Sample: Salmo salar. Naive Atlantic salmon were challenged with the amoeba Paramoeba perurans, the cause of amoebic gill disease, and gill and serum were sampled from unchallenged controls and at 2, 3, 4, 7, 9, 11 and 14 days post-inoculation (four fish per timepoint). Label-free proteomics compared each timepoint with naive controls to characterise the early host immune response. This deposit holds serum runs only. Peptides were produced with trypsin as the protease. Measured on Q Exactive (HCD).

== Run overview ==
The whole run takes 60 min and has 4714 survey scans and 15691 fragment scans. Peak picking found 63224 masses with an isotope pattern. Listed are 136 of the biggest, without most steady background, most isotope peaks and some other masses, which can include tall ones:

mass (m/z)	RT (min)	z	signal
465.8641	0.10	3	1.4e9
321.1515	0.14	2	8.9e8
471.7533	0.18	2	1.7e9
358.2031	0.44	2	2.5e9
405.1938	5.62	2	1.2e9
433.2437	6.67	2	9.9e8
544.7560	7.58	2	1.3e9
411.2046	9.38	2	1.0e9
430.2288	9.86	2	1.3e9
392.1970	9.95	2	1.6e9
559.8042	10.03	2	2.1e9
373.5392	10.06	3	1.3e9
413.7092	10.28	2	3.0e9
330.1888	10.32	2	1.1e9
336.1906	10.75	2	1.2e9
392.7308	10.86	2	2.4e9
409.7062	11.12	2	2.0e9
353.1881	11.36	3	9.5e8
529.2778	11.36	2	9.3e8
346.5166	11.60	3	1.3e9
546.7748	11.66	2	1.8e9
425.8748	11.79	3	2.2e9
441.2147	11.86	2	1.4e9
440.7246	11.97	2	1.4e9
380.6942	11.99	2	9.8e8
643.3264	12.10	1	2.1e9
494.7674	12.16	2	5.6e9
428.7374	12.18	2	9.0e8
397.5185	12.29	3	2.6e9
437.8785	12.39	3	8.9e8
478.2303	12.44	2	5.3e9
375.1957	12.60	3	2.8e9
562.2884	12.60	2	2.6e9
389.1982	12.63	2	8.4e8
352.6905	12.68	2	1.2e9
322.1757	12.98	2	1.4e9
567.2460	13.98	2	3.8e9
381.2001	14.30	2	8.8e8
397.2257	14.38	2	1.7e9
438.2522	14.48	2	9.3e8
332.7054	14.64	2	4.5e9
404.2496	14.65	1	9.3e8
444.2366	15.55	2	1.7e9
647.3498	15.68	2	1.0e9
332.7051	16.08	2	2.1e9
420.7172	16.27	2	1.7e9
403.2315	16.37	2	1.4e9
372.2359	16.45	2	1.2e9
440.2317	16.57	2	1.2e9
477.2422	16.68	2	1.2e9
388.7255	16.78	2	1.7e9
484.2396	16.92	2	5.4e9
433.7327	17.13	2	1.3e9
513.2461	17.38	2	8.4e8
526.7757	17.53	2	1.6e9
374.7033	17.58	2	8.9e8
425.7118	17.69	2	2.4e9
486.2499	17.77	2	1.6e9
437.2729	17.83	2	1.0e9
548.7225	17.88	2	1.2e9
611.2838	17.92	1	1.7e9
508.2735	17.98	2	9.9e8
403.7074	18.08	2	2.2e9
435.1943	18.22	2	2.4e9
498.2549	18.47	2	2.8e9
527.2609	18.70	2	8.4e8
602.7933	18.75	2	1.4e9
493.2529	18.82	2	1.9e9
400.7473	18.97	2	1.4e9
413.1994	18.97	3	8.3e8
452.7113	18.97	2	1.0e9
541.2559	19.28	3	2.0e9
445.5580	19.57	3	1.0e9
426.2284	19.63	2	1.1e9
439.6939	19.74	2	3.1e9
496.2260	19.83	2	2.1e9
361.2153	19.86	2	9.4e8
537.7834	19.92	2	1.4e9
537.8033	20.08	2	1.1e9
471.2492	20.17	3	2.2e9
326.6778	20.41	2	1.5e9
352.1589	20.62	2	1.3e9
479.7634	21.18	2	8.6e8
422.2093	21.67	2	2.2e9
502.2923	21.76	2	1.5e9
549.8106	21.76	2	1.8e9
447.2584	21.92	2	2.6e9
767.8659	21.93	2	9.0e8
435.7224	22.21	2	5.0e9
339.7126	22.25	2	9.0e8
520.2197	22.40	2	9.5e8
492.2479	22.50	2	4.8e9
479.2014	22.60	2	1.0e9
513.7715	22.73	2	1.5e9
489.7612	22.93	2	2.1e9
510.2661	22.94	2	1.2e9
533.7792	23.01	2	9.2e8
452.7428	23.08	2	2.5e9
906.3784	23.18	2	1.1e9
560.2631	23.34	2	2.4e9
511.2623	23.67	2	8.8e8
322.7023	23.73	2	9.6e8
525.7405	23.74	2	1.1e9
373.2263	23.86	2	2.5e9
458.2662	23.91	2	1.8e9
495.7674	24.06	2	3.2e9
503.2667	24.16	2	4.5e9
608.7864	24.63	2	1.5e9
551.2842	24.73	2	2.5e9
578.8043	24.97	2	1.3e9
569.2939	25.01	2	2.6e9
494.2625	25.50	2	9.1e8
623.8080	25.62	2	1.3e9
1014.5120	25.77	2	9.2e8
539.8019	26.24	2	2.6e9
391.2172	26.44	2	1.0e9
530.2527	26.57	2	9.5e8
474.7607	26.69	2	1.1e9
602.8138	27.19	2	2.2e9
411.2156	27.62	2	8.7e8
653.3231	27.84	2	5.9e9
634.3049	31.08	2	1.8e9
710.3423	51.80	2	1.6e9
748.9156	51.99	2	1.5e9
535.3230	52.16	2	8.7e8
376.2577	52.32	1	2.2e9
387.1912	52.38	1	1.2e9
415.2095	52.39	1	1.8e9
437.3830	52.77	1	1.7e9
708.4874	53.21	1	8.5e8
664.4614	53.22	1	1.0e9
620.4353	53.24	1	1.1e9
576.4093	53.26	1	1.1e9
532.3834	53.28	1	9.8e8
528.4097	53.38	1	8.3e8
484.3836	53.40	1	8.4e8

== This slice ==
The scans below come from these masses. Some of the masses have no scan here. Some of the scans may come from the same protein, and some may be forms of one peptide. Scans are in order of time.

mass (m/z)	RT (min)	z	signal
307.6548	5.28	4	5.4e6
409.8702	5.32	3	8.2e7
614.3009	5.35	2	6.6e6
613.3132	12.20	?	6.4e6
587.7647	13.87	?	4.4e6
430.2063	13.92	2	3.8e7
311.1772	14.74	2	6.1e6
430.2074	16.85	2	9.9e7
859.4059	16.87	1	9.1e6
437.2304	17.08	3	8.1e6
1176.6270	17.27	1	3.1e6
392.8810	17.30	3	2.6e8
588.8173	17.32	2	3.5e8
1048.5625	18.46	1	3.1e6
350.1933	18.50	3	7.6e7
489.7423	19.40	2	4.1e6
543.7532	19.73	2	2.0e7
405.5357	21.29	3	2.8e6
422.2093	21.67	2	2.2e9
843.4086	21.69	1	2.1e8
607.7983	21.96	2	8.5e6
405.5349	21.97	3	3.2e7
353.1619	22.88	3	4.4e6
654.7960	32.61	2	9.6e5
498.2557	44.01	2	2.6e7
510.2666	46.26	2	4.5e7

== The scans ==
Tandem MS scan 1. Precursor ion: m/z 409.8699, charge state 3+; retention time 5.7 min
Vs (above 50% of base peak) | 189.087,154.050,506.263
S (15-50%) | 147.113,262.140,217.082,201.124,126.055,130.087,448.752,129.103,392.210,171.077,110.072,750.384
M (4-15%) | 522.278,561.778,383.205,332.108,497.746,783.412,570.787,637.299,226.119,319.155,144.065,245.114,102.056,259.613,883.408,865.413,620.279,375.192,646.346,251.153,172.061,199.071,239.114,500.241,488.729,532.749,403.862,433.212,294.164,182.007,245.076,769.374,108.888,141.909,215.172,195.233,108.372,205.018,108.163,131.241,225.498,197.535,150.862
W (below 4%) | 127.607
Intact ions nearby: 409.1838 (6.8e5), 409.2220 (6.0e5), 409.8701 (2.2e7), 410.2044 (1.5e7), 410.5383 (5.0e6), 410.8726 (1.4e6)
Proposed peptides: {"SEDLHRVEDK": "99%"}
Annotated peaks: immonium E 102.06; immonium H 110.07; y1-H2O 129.10; y1-NH3 130.09; y1 147.11; a2 189.09; b2-H2O 199.07; b2 217.08; int ED 245.08; y2-NH3 245.11; int LH 251.15; y2 262.14; b3 332.11; y6-H2O²⁺ 383.21; y6²⁺ 392.21; p-H2O³⁺ 403.86; y7²⁺ 448.75; y8-NH3²⁺ 497.75; y8²⁺ 506.26; int DLHR 522.28; y9-H2O²⁺ 561.78; y9²⁺ 570.79; y5 646.35; y6 783.41

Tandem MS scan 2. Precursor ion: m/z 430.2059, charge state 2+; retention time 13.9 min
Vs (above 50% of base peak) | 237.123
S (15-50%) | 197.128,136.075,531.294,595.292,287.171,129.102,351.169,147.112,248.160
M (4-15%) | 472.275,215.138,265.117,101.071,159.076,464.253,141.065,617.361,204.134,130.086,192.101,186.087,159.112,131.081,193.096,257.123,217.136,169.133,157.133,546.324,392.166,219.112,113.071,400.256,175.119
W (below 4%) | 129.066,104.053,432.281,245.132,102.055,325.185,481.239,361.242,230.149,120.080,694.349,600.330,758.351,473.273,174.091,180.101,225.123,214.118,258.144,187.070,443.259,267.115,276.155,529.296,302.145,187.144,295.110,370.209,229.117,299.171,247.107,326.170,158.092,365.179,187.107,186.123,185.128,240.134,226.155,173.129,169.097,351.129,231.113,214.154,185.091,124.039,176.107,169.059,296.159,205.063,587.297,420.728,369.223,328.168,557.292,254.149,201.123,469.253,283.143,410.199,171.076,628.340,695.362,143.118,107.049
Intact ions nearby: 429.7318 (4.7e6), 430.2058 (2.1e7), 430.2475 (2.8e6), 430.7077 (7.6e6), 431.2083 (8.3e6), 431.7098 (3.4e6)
Proposed peptides: {"TYMIM[+15.9949]GK": "99%"}
Annotated peaks: immonium M 104.05; y1-H2O 129.10; y1-NH3 130.09; immonium Y 136.08; y1 147.11; y2-H2O 186.12; y2-NH3 187.11; y2 204.13; a2 237.12; b2-H2O 247.11; b2 265.12; y3-CH4SO 287.17; y3 351.17; int MIM[+15.9949] 392.17; y4-CH4SO 400.26; y4 464.25; y5-CH4SO 531.29; y5 595.29; y6 758.35
Apparently also in the isolation window: ELANAITK (2+), giving y2 248.16; y3 361.24; y4 432.28; y5 546.32; y6 617.36

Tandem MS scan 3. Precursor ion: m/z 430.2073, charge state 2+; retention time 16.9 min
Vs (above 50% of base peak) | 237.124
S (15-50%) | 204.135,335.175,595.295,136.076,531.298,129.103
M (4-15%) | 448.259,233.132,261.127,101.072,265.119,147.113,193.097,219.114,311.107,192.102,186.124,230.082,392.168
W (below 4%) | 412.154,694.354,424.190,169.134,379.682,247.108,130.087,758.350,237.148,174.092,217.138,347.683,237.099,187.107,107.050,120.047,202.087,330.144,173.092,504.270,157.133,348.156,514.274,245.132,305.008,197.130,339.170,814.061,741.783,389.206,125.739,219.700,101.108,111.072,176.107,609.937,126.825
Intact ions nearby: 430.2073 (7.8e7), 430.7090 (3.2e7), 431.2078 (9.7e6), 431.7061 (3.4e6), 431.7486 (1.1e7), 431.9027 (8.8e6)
The same precursor as scan 2, but 3 min later. A modification may sit on another residue here, which would move the fragments between the two sites. Shared peaks include that scan's b2, y1, y2 and y5.
Proposed peptides: {"TYM[+15.9949]IMGK": "99%"}
Annotated peaks: immonium K 101.11; y1-H2O 129.10; y1-NH3 130.09; immonium Y 136.08; y1 147.11; y2-H2O 186.12; y2-NH3 187.11; y2 204.14; int IM-CO 217.14; int M[+15.9949]I-CO 233.13; a2 237.12; int IM 245.13; b2-H2O 247.11; int M[+15.9949]I 261.13; b2 265.12; int YM[+15.9949] 311.11; y3 335.18; y6-CH4SO²⁺ 347.68; b3-CH4SO 348.16; y6²⁺ 379.68; int M[+15.9949]IM 392.17; b3 412.15; int YM[+15.9949]I 424.19; y4 448.26; y5-CH4SO 531.30; y5 595.30

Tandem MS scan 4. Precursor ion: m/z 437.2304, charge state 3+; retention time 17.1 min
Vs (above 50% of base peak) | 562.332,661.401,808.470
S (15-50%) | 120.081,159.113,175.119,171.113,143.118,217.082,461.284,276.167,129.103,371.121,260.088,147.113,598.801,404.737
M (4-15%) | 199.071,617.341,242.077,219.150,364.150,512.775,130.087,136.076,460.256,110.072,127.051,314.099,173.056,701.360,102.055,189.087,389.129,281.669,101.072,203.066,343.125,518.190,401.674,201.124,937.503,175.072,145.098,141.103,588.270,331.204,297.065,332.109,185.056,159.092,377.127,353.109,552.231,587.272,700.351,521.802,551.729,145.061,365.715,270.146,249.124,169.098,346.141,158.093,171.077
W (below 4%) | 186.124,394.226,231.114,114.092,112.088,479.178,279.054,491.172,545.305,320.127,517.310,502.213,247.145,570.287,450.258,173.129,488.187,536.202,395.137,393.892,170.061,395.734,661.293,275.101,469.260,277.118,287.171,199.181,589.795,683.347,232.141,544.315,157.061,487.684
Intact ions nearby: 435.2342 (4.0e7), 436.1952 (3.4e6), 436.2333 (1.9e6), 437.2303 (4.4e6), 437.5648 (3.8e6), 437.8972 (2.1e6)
Proposed peptides: {"IGDSEFVTK[+57.0215]TR": "90%"}
Annotated peaks: immonium E 102.06; immonium R-NH3 112.09; immonium F 120.08; a2 143.12; int GD-CO 145.06; y1-NH3 158.09; b2 171.11; int GD 173.06; int VT-CO 173.13; int DS-CO 175.07; y1 175.12; int DS-H2O 185.06; int SE-CO 189.09; int SE-H2O 199.07; int VT 201.12; int DS 203.07; int SE 217.08; int FV-CO 219.15; int GDS-H2O 242.08; int FV 247.15; int EF-CO 249.12; int GDS 260.09; y2 276.17; int EF 277.12; y4²⁺ 281.67; int TK[+57.0215] 287.17; int DSE-H2O 314.10; y5²⁺ 331.20; int DSE 332.11; int SEF-H2O 346.14; int SEF 364.15; int GDSE 389.13; y6-H2O²⁺ 395.73; y6²⁺ 404.74; y7-H2O²⁺ 460.26; y3 461.28; y7²⁺ 469.26; int DSEF 479.18; b5 502.21; y8²⁺ 512.78; y4-H2O 544.32; y4-NH3 545.31; y4 562.33; y9²⁺ 570.29; y10-H2O²⁺ 589.80; y10²⁺ 598.80; y5 661.40; y6 808.47; y7 937.50

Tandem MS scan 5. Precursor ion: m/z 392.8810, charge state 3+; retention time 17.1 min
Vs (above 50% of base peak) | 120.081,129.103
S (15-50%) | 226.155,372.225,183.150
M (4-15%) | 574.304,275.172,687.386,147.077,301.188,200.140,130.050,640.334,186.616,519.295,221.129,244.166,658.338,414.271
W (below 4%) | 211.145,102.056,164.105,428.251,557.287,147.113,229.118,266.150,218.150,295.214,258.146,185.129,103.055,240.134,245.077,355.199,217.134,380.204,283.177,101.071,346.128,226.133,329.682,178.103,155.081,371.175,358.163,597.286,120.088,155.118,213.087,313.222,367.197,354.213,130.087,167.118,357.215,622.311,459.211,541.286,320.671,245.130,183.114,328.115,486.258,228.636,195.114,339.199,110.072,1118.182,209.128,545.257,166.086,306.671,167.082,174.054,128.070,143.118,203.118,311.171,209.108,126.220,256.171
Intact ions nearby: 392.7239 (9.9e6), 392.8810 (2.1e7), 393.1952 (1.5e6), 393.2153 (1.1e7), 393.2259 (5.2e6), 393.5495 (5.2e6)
Proposed peptides: {"AKIDETFPKQ": "99%"}
Annotated peaks: immonium Q 101.07; immonium E 102.06; immonium F 120.08; y1-NH3 130.05; y1 147.08; y3-NH3²⁺ 178.10; b2-NH3 183.11; y3²⁺ 186.62; b2 200.14; int FP-CO 217.13; int PK 226.16; int ID 229.12; int DE 245.08; int FP 245.13; y2-NH3 258.15; y2 275.17; b3-H2O 295.21; b3 313.22; b6-H2O²⁺ 320.67; y3-H2O 354.21; y3-NH3 355.20; int KID 357.22; int IDE 358.16; y3 372.23; b4 428.25; int IDET 459.21; int KIDE 486.26; y4 519.30; b5 557.29; b6-H2O 640.33; b6 658.34

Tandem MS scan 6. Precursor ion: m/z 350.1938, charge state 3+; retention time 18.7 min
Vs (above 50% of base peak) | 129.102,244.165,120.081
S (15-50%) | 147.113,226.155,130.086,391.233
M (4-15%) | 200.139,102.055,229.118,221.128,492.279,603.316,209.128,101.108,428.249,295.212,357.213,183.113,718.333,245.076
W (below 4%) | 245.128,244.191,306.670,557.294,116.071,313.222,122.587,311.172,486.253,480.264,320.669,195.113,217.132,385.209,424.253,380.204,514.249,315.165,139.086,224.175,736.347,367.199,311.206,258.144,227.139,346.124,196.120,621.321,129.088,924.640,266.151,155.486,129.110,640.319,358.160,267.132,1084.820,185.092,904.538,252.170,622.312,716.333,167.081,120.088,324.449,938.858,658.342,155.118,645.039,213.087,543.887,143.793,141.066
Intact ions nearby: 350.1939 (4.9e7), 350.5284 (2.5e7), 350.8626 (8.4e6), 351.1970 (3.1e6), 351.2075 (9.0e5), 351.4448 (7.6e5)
Relative to scan 5, the neutral mass is about 128.06 Da lighter. Recurring here: that scan's b2, b3, b4, b5 and b6. Moved by the same mass, divided by the ion's charge: scan 5's y2 to 147.11 (y1 here), y3 to 244.17 (y2 here), y3²⁺ to 122.59 (y2²⁺ here), y4 to 391.23 (y3 here).
Proposed peptides: {"AKIDETFPK": "99%"}
Annotated peaks: immonium K 101.11; immonium E 102.06; immonium F 120.08; y2²⁺ 122.59; y1-H2O 129.10; y1-NH3 130.09; y1 147.11; b2-NH3 183.11; y3²⁺ 196.12; b2 200.14; int FP-CO 217.13; y2-H2O 226.16; y2-NH3 227.14; int ID 229.12; y2 244.17; int DE 245.08; int FP 245.13; b3-H2O 295.21; b3 313.22; b6-H2O²⁺ 320.67; int DET 346.12; int KID 357.21; int IDE 358.16; y3 391.23; b4 428.25; y8-H2O²⁺ 480.26; int KIDE 486.25; y4 492.28; b5 557.29; y5-H2O 603.32; y5 621.32; b6 658.34; y6-H2O 718.33; y6 736.35

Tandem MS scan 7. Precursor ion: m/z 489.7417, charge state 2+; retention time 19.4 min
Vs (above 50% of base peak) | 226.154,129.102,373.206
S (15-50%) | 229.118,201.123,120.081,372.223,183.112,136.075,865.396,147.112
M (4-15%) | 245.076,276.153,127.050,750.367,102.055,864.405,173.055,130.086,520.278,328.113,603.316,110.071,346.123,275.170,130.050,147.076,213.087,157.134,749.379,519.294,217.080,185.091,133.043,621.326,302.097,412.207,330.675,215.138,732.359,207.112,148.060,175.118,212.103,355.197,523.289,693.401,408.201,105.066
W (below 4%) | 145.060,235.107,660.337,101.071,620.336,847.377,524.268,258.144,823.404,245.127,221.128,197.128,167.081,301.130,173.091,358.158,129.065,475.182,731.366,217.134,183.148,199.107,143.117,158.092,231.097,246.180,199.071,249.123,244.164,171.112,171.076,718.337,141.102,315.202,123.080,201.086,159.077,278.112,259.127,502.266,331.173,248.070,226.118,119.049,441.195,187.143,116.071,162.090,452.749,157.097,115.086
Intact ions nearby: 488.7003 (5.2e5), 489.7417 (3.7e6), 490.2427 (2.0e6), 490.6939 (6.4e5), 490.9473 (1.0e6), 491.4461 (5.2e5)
Proposed peptides: {"IDETFPKQ[+0.9840]": "99%"}
Annotated peaks: immonium E 102.06; immonium F 120.08; y1-H2O 130.05; y1 148.06; a2 201.12; b2 229.12; y2-H2O 258.14; y2-NH3 259.13; y2 276.15; int DET-H2O 328.11; int DET 346.12; y3-H2O 355.20; b3 358.16; y3 373.21; b4-H2O 441.20; y4-H2O 502.27; y4 520.28; y5-H2O 603.32; y5 621.33; y6-H2O 732.36; y6 750.37; y7-H2O 847.38; y7 865.40

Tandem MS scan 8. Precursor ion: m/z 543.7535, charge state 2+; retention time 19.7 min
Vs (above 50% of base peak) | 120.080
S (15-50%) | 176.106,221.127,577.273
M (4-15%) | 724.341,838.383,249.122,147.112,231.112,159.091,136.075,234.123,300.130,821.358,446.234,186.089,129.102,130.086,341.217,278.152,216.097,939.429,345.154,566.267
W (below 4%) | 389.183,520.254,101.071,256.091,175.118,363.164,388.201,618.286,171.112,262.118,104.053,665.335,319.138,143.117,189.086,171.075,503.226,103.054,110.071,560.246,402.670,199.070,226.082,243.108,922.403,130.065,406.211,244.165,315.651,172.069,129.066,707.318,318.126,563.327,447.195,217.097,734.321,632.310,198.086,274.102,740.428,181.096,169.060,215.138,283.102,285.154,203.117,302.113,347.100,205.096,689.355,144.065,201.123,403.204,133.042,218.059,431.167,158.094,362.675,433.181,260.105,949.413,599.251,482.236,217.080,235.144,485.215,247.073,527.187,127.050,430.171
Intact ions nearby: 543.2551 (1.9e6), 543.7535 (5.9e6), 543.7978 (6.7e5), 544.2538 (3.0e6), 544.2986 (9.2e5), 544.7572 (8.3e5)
Proposed peptides: {"FTNFGNQMK": "99%"}
Annotated peaks: immonium Q 101.07; immonium M 104.05; immonium F 120.08; y1-H2O 129.10; y1-NH3 130.09; y1 147.11; int GN 172.07; int TN-H2O 198.09; int FG 205.10; int TN 216.10; a2 221.13; b2-H2O 231.11; int NF-CO 234.12; int NQ 243.11; b2 249.12; int QM 260.11; int NF 262.12; y2 278.15; int GNQ 300.13; int NFG 319.14; b3-H2O 345.15; y6²⁺ 362.68; b3 363.16; y3-H2O 388.20; y3-NH3 389.18; y3 406.21; int GNQM 431.17; int NFGN 433.18; int FGNQ 447.20; y4-NH3 503.23; y4 520.25; y5-NH3 560.25; y5 577.27; y6-NH3 707.32; y6 724.34; y7-NH3 821.36; y7 838.38; y8-NH3 922.40; y8 939.43

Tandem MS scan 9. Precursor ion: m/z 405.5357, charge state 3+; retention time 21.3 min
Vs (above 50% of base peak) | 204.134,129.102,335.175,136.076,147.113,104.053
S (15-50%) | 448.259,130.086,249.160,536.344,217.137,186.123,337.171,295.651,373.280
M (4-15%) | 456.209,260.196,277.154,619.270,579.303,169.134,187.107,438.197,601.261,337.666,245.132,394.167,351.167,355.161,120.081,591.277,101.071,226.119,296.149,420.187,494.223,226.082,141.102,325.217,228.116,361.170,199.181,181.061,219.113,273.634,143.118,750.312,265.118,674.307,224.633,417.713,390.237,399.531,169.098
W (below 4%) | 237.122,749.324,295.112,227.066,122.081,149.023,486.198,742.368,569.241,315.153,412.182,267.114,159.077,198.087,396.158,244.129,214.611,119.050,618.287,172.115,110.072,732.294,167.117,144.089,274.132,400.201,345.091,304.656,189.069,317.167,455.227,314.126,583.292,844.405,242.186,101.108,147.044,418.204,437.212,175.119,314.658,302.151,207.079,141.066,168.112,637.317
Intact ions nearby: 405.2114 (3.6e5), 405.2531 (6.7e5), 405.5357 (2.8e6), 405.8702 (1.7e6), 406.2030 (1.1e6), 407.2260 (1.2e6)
Compared with scan 3, the neutral mass is about 355.19 Da heavier. Recurring here: scan 3's y1, y2, y3 and y4.
Proposed peptides: {"QDKTYMIMGK": "99%"}
Annotated peaks: a1 101.07; immonium K 101.11; immonium M 104.05; y1-H2O 129.10; y1-NH3 130.09; immonium Y 136.08; y1 147.11; y2-H2O 186.12; y2-NH3 187.11; int MG 189.07; y2 204.13; int MI-CO 217.14; y4²⁺ 224.63; b2-H2O 226.08; b2-NH3 227.07; b4-H2O²⁺ 228.12; b4²⁺ 237.12; int DK 244.13; int MI 245.13; int TY 265.12; int YM-CO 267.11; int YM 295.11; int IMG 302.15; y3-H2O 317.17; y3 335.18; b3-NH3 355.16; int TYM 396.16; p-H2O³⁺ 399.53; y4 448.26; b4-H2O 455.23; b4-NH3 456.21; y5 579.30; b5-H2O 618.29; b5-NH3 619.27; y6 742.37; b6-H2O 749.32; b6-NH3 750.31

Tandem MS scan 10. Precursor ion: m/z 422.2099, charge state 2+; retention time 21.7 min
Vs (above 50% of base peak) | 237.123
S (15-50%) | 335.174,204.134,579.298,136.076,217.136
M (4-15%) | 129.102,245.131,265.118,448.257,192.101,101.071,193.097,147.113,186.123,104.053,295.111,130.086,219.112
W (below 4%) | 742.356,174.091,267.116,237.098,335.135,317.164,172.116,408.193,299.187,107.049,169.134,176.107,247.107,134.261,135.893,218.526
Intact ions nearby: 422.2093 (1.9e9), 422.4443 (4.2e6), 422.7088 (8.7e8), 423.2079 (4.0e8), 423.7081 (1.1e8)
Compared with scan 2, the neutral mass is about 15.99 Da lighter. The peaks in common include scan 2's b2, y1 and y2. Shifted by that mass: scan 2's y3 to 335.17, y4 to 448.26, y5 to 579.30, y6 to 742.36.
Proposed peptides: {"TYMIMGK": "99%"}
Annotated peaks: immonium M 104.05; y1-H2O 129.10; y1-NH3 130.09; immonium Y 136.08; y1 147.11; y2-H2O 186.12; y2 204.13; int MI-CO 217.14; a2 237.12; int MI 245.13; b2-H2O 247.11; b2 265.12; int YM-CO 267.12; int YM 295.11; y3-H2O 317.16; y3 335.17; int YMI 408.19; y4 448.26; y5 579.30; y6 742.36

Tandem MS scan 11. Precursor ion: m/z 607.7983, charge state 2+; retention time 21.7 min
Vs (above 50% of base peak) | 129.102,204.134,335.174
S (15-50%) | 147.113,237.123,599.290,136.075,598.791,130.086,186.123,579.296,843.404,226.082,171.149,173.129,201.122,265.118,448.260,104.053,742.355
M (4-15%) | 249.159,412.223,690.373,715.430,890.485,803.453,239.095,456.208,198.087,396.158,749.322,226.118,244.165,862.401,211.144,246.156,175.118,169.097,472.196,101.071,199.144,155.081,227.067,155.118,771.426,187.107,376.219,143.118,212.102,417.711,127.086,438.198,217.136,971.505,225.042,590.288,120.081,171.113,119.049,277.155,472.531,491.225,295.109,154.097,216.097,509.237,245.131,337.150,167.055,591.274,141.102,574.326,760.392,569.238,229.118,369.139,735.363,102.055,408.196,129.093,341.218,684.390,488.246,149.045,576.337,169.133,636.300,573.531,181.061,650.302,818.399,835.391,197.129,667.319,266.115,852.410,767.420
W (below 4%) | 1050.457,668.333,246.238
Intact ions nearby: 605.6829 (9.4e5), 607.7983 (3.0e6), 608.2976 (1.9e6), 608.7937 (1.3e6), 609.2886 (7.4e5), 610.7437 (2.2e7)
Same neutral mass as scan 9, at another charge and at about the same time. Shared peaks include scan 9's y1, y2, y3, y4, y5 and y6.
Proposed peptides: {"QDKTYMIMGK": "99%"}
Annotated peaks: a1 101.07; immonium M 104.05; y1-H2O 129.10; y1-NH3 130.09; immonium Y 136.08; y1 147.11; y2-H2O 186.12; y2-NH3 187.11; y2 204.13; a2 216.10; int MI-CO 217.14; b2-H2O 226.08; b2-NH3 227.07; int TY-CO 237.12; int MI 245.13; int TY 265.12; int YM 295.11; y3 335.17; int TYM 396.16; int YMI 408.20; y4 448.26; b4-NH3 456.21; y5 579.30; p-H2O²⁺ 598.79; p-NH3²⁺ 599.29; b5 636.30; y6 742.36; b6-H2O 749.32; y7 843.40; b7-H2O 862.40; y8 971.51; b9-H2O 1050.46

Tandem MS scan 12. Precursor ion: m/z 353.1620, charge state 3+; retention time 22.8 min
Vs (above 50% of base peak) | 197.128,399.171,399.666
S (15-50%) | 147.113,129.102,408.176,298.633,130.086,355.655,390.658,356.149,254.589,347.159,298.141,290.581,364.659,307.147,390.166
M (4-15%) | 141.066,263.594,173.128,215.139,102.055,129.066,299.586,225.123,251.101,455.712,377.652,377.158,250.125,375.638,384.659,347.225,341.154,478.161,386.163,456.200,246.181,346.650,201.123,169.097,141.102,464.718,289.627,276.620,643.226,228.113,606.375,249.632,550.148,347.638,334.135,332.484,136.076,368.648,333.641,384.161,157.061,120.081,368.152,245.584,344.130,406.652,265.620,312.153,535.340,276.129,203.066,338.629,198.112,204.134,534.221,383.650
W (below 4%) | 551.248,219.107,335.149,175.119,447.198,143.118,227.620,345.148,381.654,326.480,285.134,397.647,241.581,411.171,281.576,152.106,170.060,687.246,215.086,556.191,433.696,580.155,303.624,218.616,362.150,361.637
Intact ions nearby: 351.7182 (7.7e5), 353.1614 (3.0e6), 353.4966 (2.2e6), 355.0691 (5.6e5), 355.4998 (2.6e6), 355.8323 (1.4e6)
Proposed peptides: {"ELSDDLTVK, carrying a calcium ion in place of two protons (+37.947 Da) at an undetermined site": "90%"}
Annotated peaks: a1 102.06; y1-H2O 129.10; y1-NH3 130.09; y1 147.11; int LS-CO 173.13; int LS 201.12; int SD 203.07; a2 215.14; b2-H2O 225.12; y2 246.18; y5-H2O²⁺ 298.14; y5-NH3²⁺ 298.63; y5²⁺ 307.15; b3-H2O 312.15; p-H2O³⁺ 347.16; y3 347.23; y6-H2O²⁺ 355.66; y6-NH3²⁺ 356.15; y6²⁺ 364.66; y7-H2O²⁺ 399.17; y7-NH3²⁺ 399.67; y7²⁺ 408.18; y8-H2O²⁺ 455.71; y8-NH3²⁺ 456.20; y8²⁺ 464.72; b5-H2O 580.16

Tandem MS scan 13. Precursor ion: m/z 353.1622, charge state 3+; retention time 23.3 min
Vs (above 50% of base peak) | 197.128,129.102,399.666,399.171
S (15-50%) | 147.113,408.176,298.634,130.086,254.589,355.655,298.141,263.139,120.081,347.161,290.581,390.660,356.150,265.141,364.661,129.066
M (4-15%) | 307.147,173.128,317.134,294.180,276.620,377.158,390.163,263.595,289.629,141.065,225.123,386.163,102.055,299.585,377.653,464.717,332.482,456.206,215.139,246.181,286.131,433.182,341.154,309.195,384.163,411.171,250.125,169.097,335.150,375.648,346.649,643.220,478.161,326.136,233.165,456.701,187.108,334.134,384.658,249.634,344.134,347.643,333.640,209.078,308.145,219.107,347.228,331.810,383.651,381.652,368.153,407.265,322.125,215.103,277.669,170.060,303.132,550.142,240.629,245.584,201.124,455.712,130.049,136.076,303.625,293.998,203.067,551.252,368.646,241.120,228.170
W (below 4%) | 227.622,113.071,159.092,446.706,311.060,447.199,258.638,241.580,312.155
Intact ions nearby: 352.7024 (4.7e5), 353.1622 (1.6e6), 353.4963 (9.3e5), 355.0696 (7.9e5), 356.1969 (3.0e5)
Same precursor as scan 12. Recurring here: scan 12's y1, y2, y3, y5²⁺, y6²⁺, y7²⁺ and y8²⁺.
Proposed peptides: {"ELSDDLTVK and a calcium ion in place of two protons (+37.947 Da), position not fixed by the fragments": "90%"}
Annotated peaks: a1 102.06; y1-H2O 129.10; y1-NH3 130.09; y1 147.11; a2 215.14; b2-H2O 225.12; y2-H2O 228.17; y2 246.18; y5-H2O²⁺ 298.14; y5-NH3²⁺ 298.63; y5²⁺ 307.15; b3-H2O 312.16; p-H2O³⁺ 347.16; y3 347.23; y6-H2O²⁺ 355.66; y6-NH3²⁺ 356.15; y6²⁺ 364.66; y7-H2O²⁺ 399.17; y7-NH3²⁺ 399.67; y7²⁺ 408.18; y8-H2O²⁺ 455.71; y8-NH3²⁺ 456.21; y8²⁺ 464.72

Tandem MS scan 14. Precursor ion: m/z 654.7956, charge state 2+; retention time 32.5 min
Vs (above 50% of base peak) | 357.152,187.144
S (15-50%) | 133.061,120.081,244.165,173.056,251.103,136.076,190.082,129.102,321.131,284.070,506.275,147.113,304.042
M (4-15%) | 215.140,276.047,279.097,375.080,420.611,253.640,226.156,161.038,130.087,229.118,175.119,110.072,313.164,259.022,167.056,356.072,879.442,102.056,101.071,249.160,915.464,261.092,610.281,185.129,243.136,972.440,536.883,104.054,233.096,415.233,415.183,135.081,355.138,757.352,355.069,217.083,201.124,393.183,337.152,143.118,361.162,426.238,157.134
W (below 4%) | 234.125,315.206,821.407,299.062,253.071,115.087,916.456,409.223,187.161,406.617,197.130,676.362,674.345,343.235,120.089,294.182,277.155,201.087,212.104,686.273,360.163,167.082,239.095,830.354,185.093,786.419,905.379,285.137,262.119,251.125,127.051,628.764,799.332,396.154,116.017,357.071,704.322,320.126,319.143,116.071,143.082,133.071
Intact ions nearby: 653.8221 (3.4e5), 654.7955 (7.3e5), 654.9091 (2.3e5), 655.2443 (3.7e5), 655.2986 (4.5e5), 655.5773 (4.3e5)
Proposed peptides: {"TIEEHFTNFGN": "99%"}
Annotated peaks: immonium E 102.06; immonium H 110.07; immonium F 120.08; y1 133.06; y2-NH3 173.06; a2 187.14; y2 190.08; b2-H2O 197.13; b2 215.14; y3-H2O 319.14; y3-NH3 320.13; y3 337.15; int EEH 396.15; b5 610.28; b6 757.35; b8 972.44

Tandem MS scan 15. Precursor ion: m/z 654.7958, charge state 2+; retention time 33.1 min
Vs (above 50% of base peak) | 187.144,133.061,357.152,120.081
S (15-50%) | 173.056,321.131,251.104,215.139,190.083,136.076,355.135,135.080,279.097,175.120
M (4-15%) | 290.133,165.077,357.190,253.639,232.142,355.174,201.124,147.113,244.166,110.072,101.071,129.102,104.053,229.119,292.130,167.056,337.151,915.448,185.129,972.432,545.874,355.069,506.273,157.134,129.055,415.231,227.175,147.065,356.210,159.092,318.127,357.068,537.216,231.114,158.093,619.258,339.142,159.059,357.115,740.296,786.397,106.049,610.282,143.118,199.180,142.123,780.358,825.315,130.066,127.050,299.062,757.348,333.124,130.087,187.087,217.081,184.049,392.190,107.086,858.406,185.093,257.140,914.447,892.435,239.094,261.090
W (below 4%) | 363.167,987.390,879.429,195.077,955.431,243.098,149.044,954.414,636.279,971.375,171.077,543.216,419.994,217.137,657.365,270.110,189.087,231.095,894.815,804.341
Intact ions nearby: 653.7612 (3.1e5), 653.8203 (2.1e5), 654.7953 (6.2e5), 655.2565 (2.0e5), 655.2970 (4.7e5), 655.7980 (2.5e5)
Same precursor as scan 14. Shared peaks include that scan's b2, b5, b6, b8, y1, y2 and y3.
Proposed peptides: {"TIEEHFTNFGN": "99%"}
Annotated peaks: immonium H 110.07; immonium F 120.08; y1 133.06; y2-NH3 173.06; a2 187.14; y2 190.08; b2 215.14; y3 337.15; int FTN 363.17; b5 610.28; b6 757.35; b7 858.41; b8 972.43

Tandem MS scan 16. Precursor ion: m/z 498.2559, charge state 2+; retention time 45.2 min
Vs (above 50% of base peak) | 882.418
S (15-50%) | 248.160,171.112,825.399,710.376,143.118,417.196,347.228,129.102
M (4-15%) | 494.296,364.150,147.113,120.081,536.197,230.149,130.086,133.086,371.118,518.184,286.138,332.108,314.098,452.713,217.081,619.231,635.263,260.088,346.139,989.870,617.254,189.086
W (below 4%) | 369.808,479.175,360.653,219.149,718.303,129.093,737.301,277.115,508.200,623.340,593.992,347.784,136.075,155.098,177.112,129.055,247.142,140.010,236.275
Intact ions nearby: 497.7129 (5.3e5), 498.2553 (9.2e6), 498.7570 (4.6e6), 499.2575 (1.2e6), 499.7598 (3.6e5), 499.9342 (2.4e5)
Compared with scan 4, this peptide measures about 314.17 Da lighter. The peaks in common include that scan's b2. Shifted by that mass: that scan's y3 to 147.11 (y1 here), y4 to 248.16 (y2 here), y5 to 347.23 (y3 here), y6 to 494.30 (y4 here), y7 to 623.34 (y5 here).
Proposed peptides: {"IGDSEFVTK": "99%"}
Annotated peaks: immonium F 120.08; y1-H2O 129.10; y1-NH3 130.09; a2 143.12; y1 147.11; b2 171.11; int SE-CO 189.09; int SE 217.08; int FV-CO 219.15; y2-H2O 230.15; int FV 247.14; y2 248.16; int GDS 260.09; int EF 277.12; b3 286.14; int DSE-H2O 314.10; int DSE 332.11; int SEF-H2O 346.14; y3 347.23; int SEF 364.15; int DSEF 479.18; y4 494.30; y5 623.34; y6 710.38; y7 825.40; y8 882.42

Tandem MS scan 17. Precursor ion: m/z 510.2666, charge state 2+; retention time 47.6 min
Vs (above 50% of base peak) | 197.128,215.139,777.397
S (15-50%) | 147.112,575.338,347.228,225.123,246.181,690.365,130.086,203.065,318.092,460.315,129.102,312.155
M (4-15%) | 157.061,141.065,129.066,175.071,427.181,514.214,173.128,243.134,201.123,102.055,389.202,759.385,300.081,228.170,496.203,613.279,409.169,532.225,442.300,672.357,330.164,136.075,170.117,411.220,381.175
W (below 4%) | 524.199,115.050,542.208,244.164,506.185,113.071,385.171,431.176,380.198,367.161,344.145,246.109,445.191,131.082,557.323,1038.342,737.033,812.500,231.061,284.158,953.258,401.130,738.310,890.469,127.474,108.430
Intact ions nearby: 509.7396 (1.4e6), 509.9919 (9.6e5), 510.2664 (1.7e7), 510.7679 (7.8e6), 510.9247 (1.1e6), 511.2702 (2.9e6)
Relative to scan 12, this peptide measures about 37.95 Da lighter. The peaks in common include that scan's y1, y2 and y3. Shifted by that mass, divided by the ion's charge: that scan's y7²⁺ to 389.20.
Proposed peptides: {"ELSDDLTVK": "99%"}
Annotated peaks: a1 102.06; y1-H2O 129.10; y1-NH3 130.09; y1 147.11; int LS-CO 173.13; int SD-CO 175.07; int LS 201.12; int SD 203.07; a2 215.14; b2-H2O 225.12; y2-H2O 228.17; int DD 231.06; b2 243.13; y2 246.18; int SDD-H2O 300.08; b3-H2O 312.16; int SDD 318.09; b3 330.16; int DDL 344.15; y3 347.23; y7-H2O²⁺ 380.20; y7²⁺ 389.20; b4-H2O 427.18; int LSDD 431.18; y4-H2O 442.30; b4 445.19; y4 460.32; b5-H2O 542.21; y5-H2O 557.32; y5 575.34; y6-H2O 672.36; y6 690.37; y7-H2O 759.39; y7 777.40

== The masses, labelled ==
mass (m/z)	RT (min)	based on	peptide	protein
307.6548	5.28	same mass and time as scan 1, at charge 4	SEDLHRVEDK	Complement C3 (A0A1S3QRL5)
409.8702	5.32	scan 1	SEDLHRVEDK	Complement C3 (A0A1S3QRL5)
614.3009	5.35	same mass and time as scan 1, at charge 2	SEDLHRVEDK	Complement C3 (A0A1S3QRL5)
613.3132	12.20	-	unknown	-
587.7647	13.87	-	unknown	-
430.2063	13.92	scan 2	TYMIM[+15.9949]GK	Complement C3 (A0A1S3QRL5)
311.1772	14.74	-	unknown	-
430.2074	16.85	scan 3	TYM[+15.9949]IMGK	Complement C3 (A0A1S3QRL5)
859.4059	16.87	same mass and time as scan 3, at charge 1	TYM[+15.9949]IMGK	Complement C3 (A0A1S3QRL5)
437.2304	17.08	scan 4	IGDSEFVTK[+57.0215]TR	apoc1
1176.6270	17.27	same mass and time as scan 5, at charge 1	AKIDETFPKQ	apoc1
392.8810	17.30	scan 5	AKIDETFPKQ	apoc1
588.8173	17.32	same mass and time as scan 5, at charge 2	AKIDETFPKQ	apoc1
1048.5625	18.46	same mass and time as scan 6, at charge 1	AKIDETFPK	apoc1
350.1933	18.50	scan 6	AKIDETFPK	apoc1
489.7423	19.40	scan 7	IDETFPKQ[+0.9840]	apoc1
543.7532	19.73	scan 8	FTNFGNQMK	apoc1
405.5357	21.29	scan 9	QDKTYMIMGK	Complement C3 (A0A1S3QRL5)
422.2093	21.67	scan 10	TYMIMGK	Complement C3 (A0A1S3QRL5)
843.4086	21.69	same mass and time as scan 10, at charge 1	TYMIMGK	Complement C3 (A0A1S3QRL5)
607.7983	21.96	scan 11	QDKTYMIMGK	Complement C3 (A0A1S3QRL5)
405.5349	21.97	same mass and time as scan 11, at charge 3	QDKTYMIMGK	Complement C3 (A0A1S3QRL5)
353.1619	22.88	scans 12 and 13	ELSDDLTVK plus a calcium ion in place of two protons (+37.947 Da), site not determined	apoc1
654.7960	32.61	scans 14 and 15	TIEEHFTNFGN	apoc1
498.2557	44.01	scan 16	IGDSEFVTK	apoc1
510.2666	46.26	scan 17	ELSDDLTVK	apoc1

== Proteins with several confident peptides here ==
- Scans 1, 2, 3, 9, 10 and 11: 3 peptides of Complement C3 (LOC106595495, A0A1S3QRL5). These scans cover residues 1595-1614 of its 1664 residues.
- Scans 4, 5, 6, 7, 8, 12, 13, 14, 15, 16 and 17: 8 peptides of Apolipoprotein C-I (apoc1, A0A1S3N6L4). These scans cover residues 26-48, 56-66 and 78-87 of its 87 residues.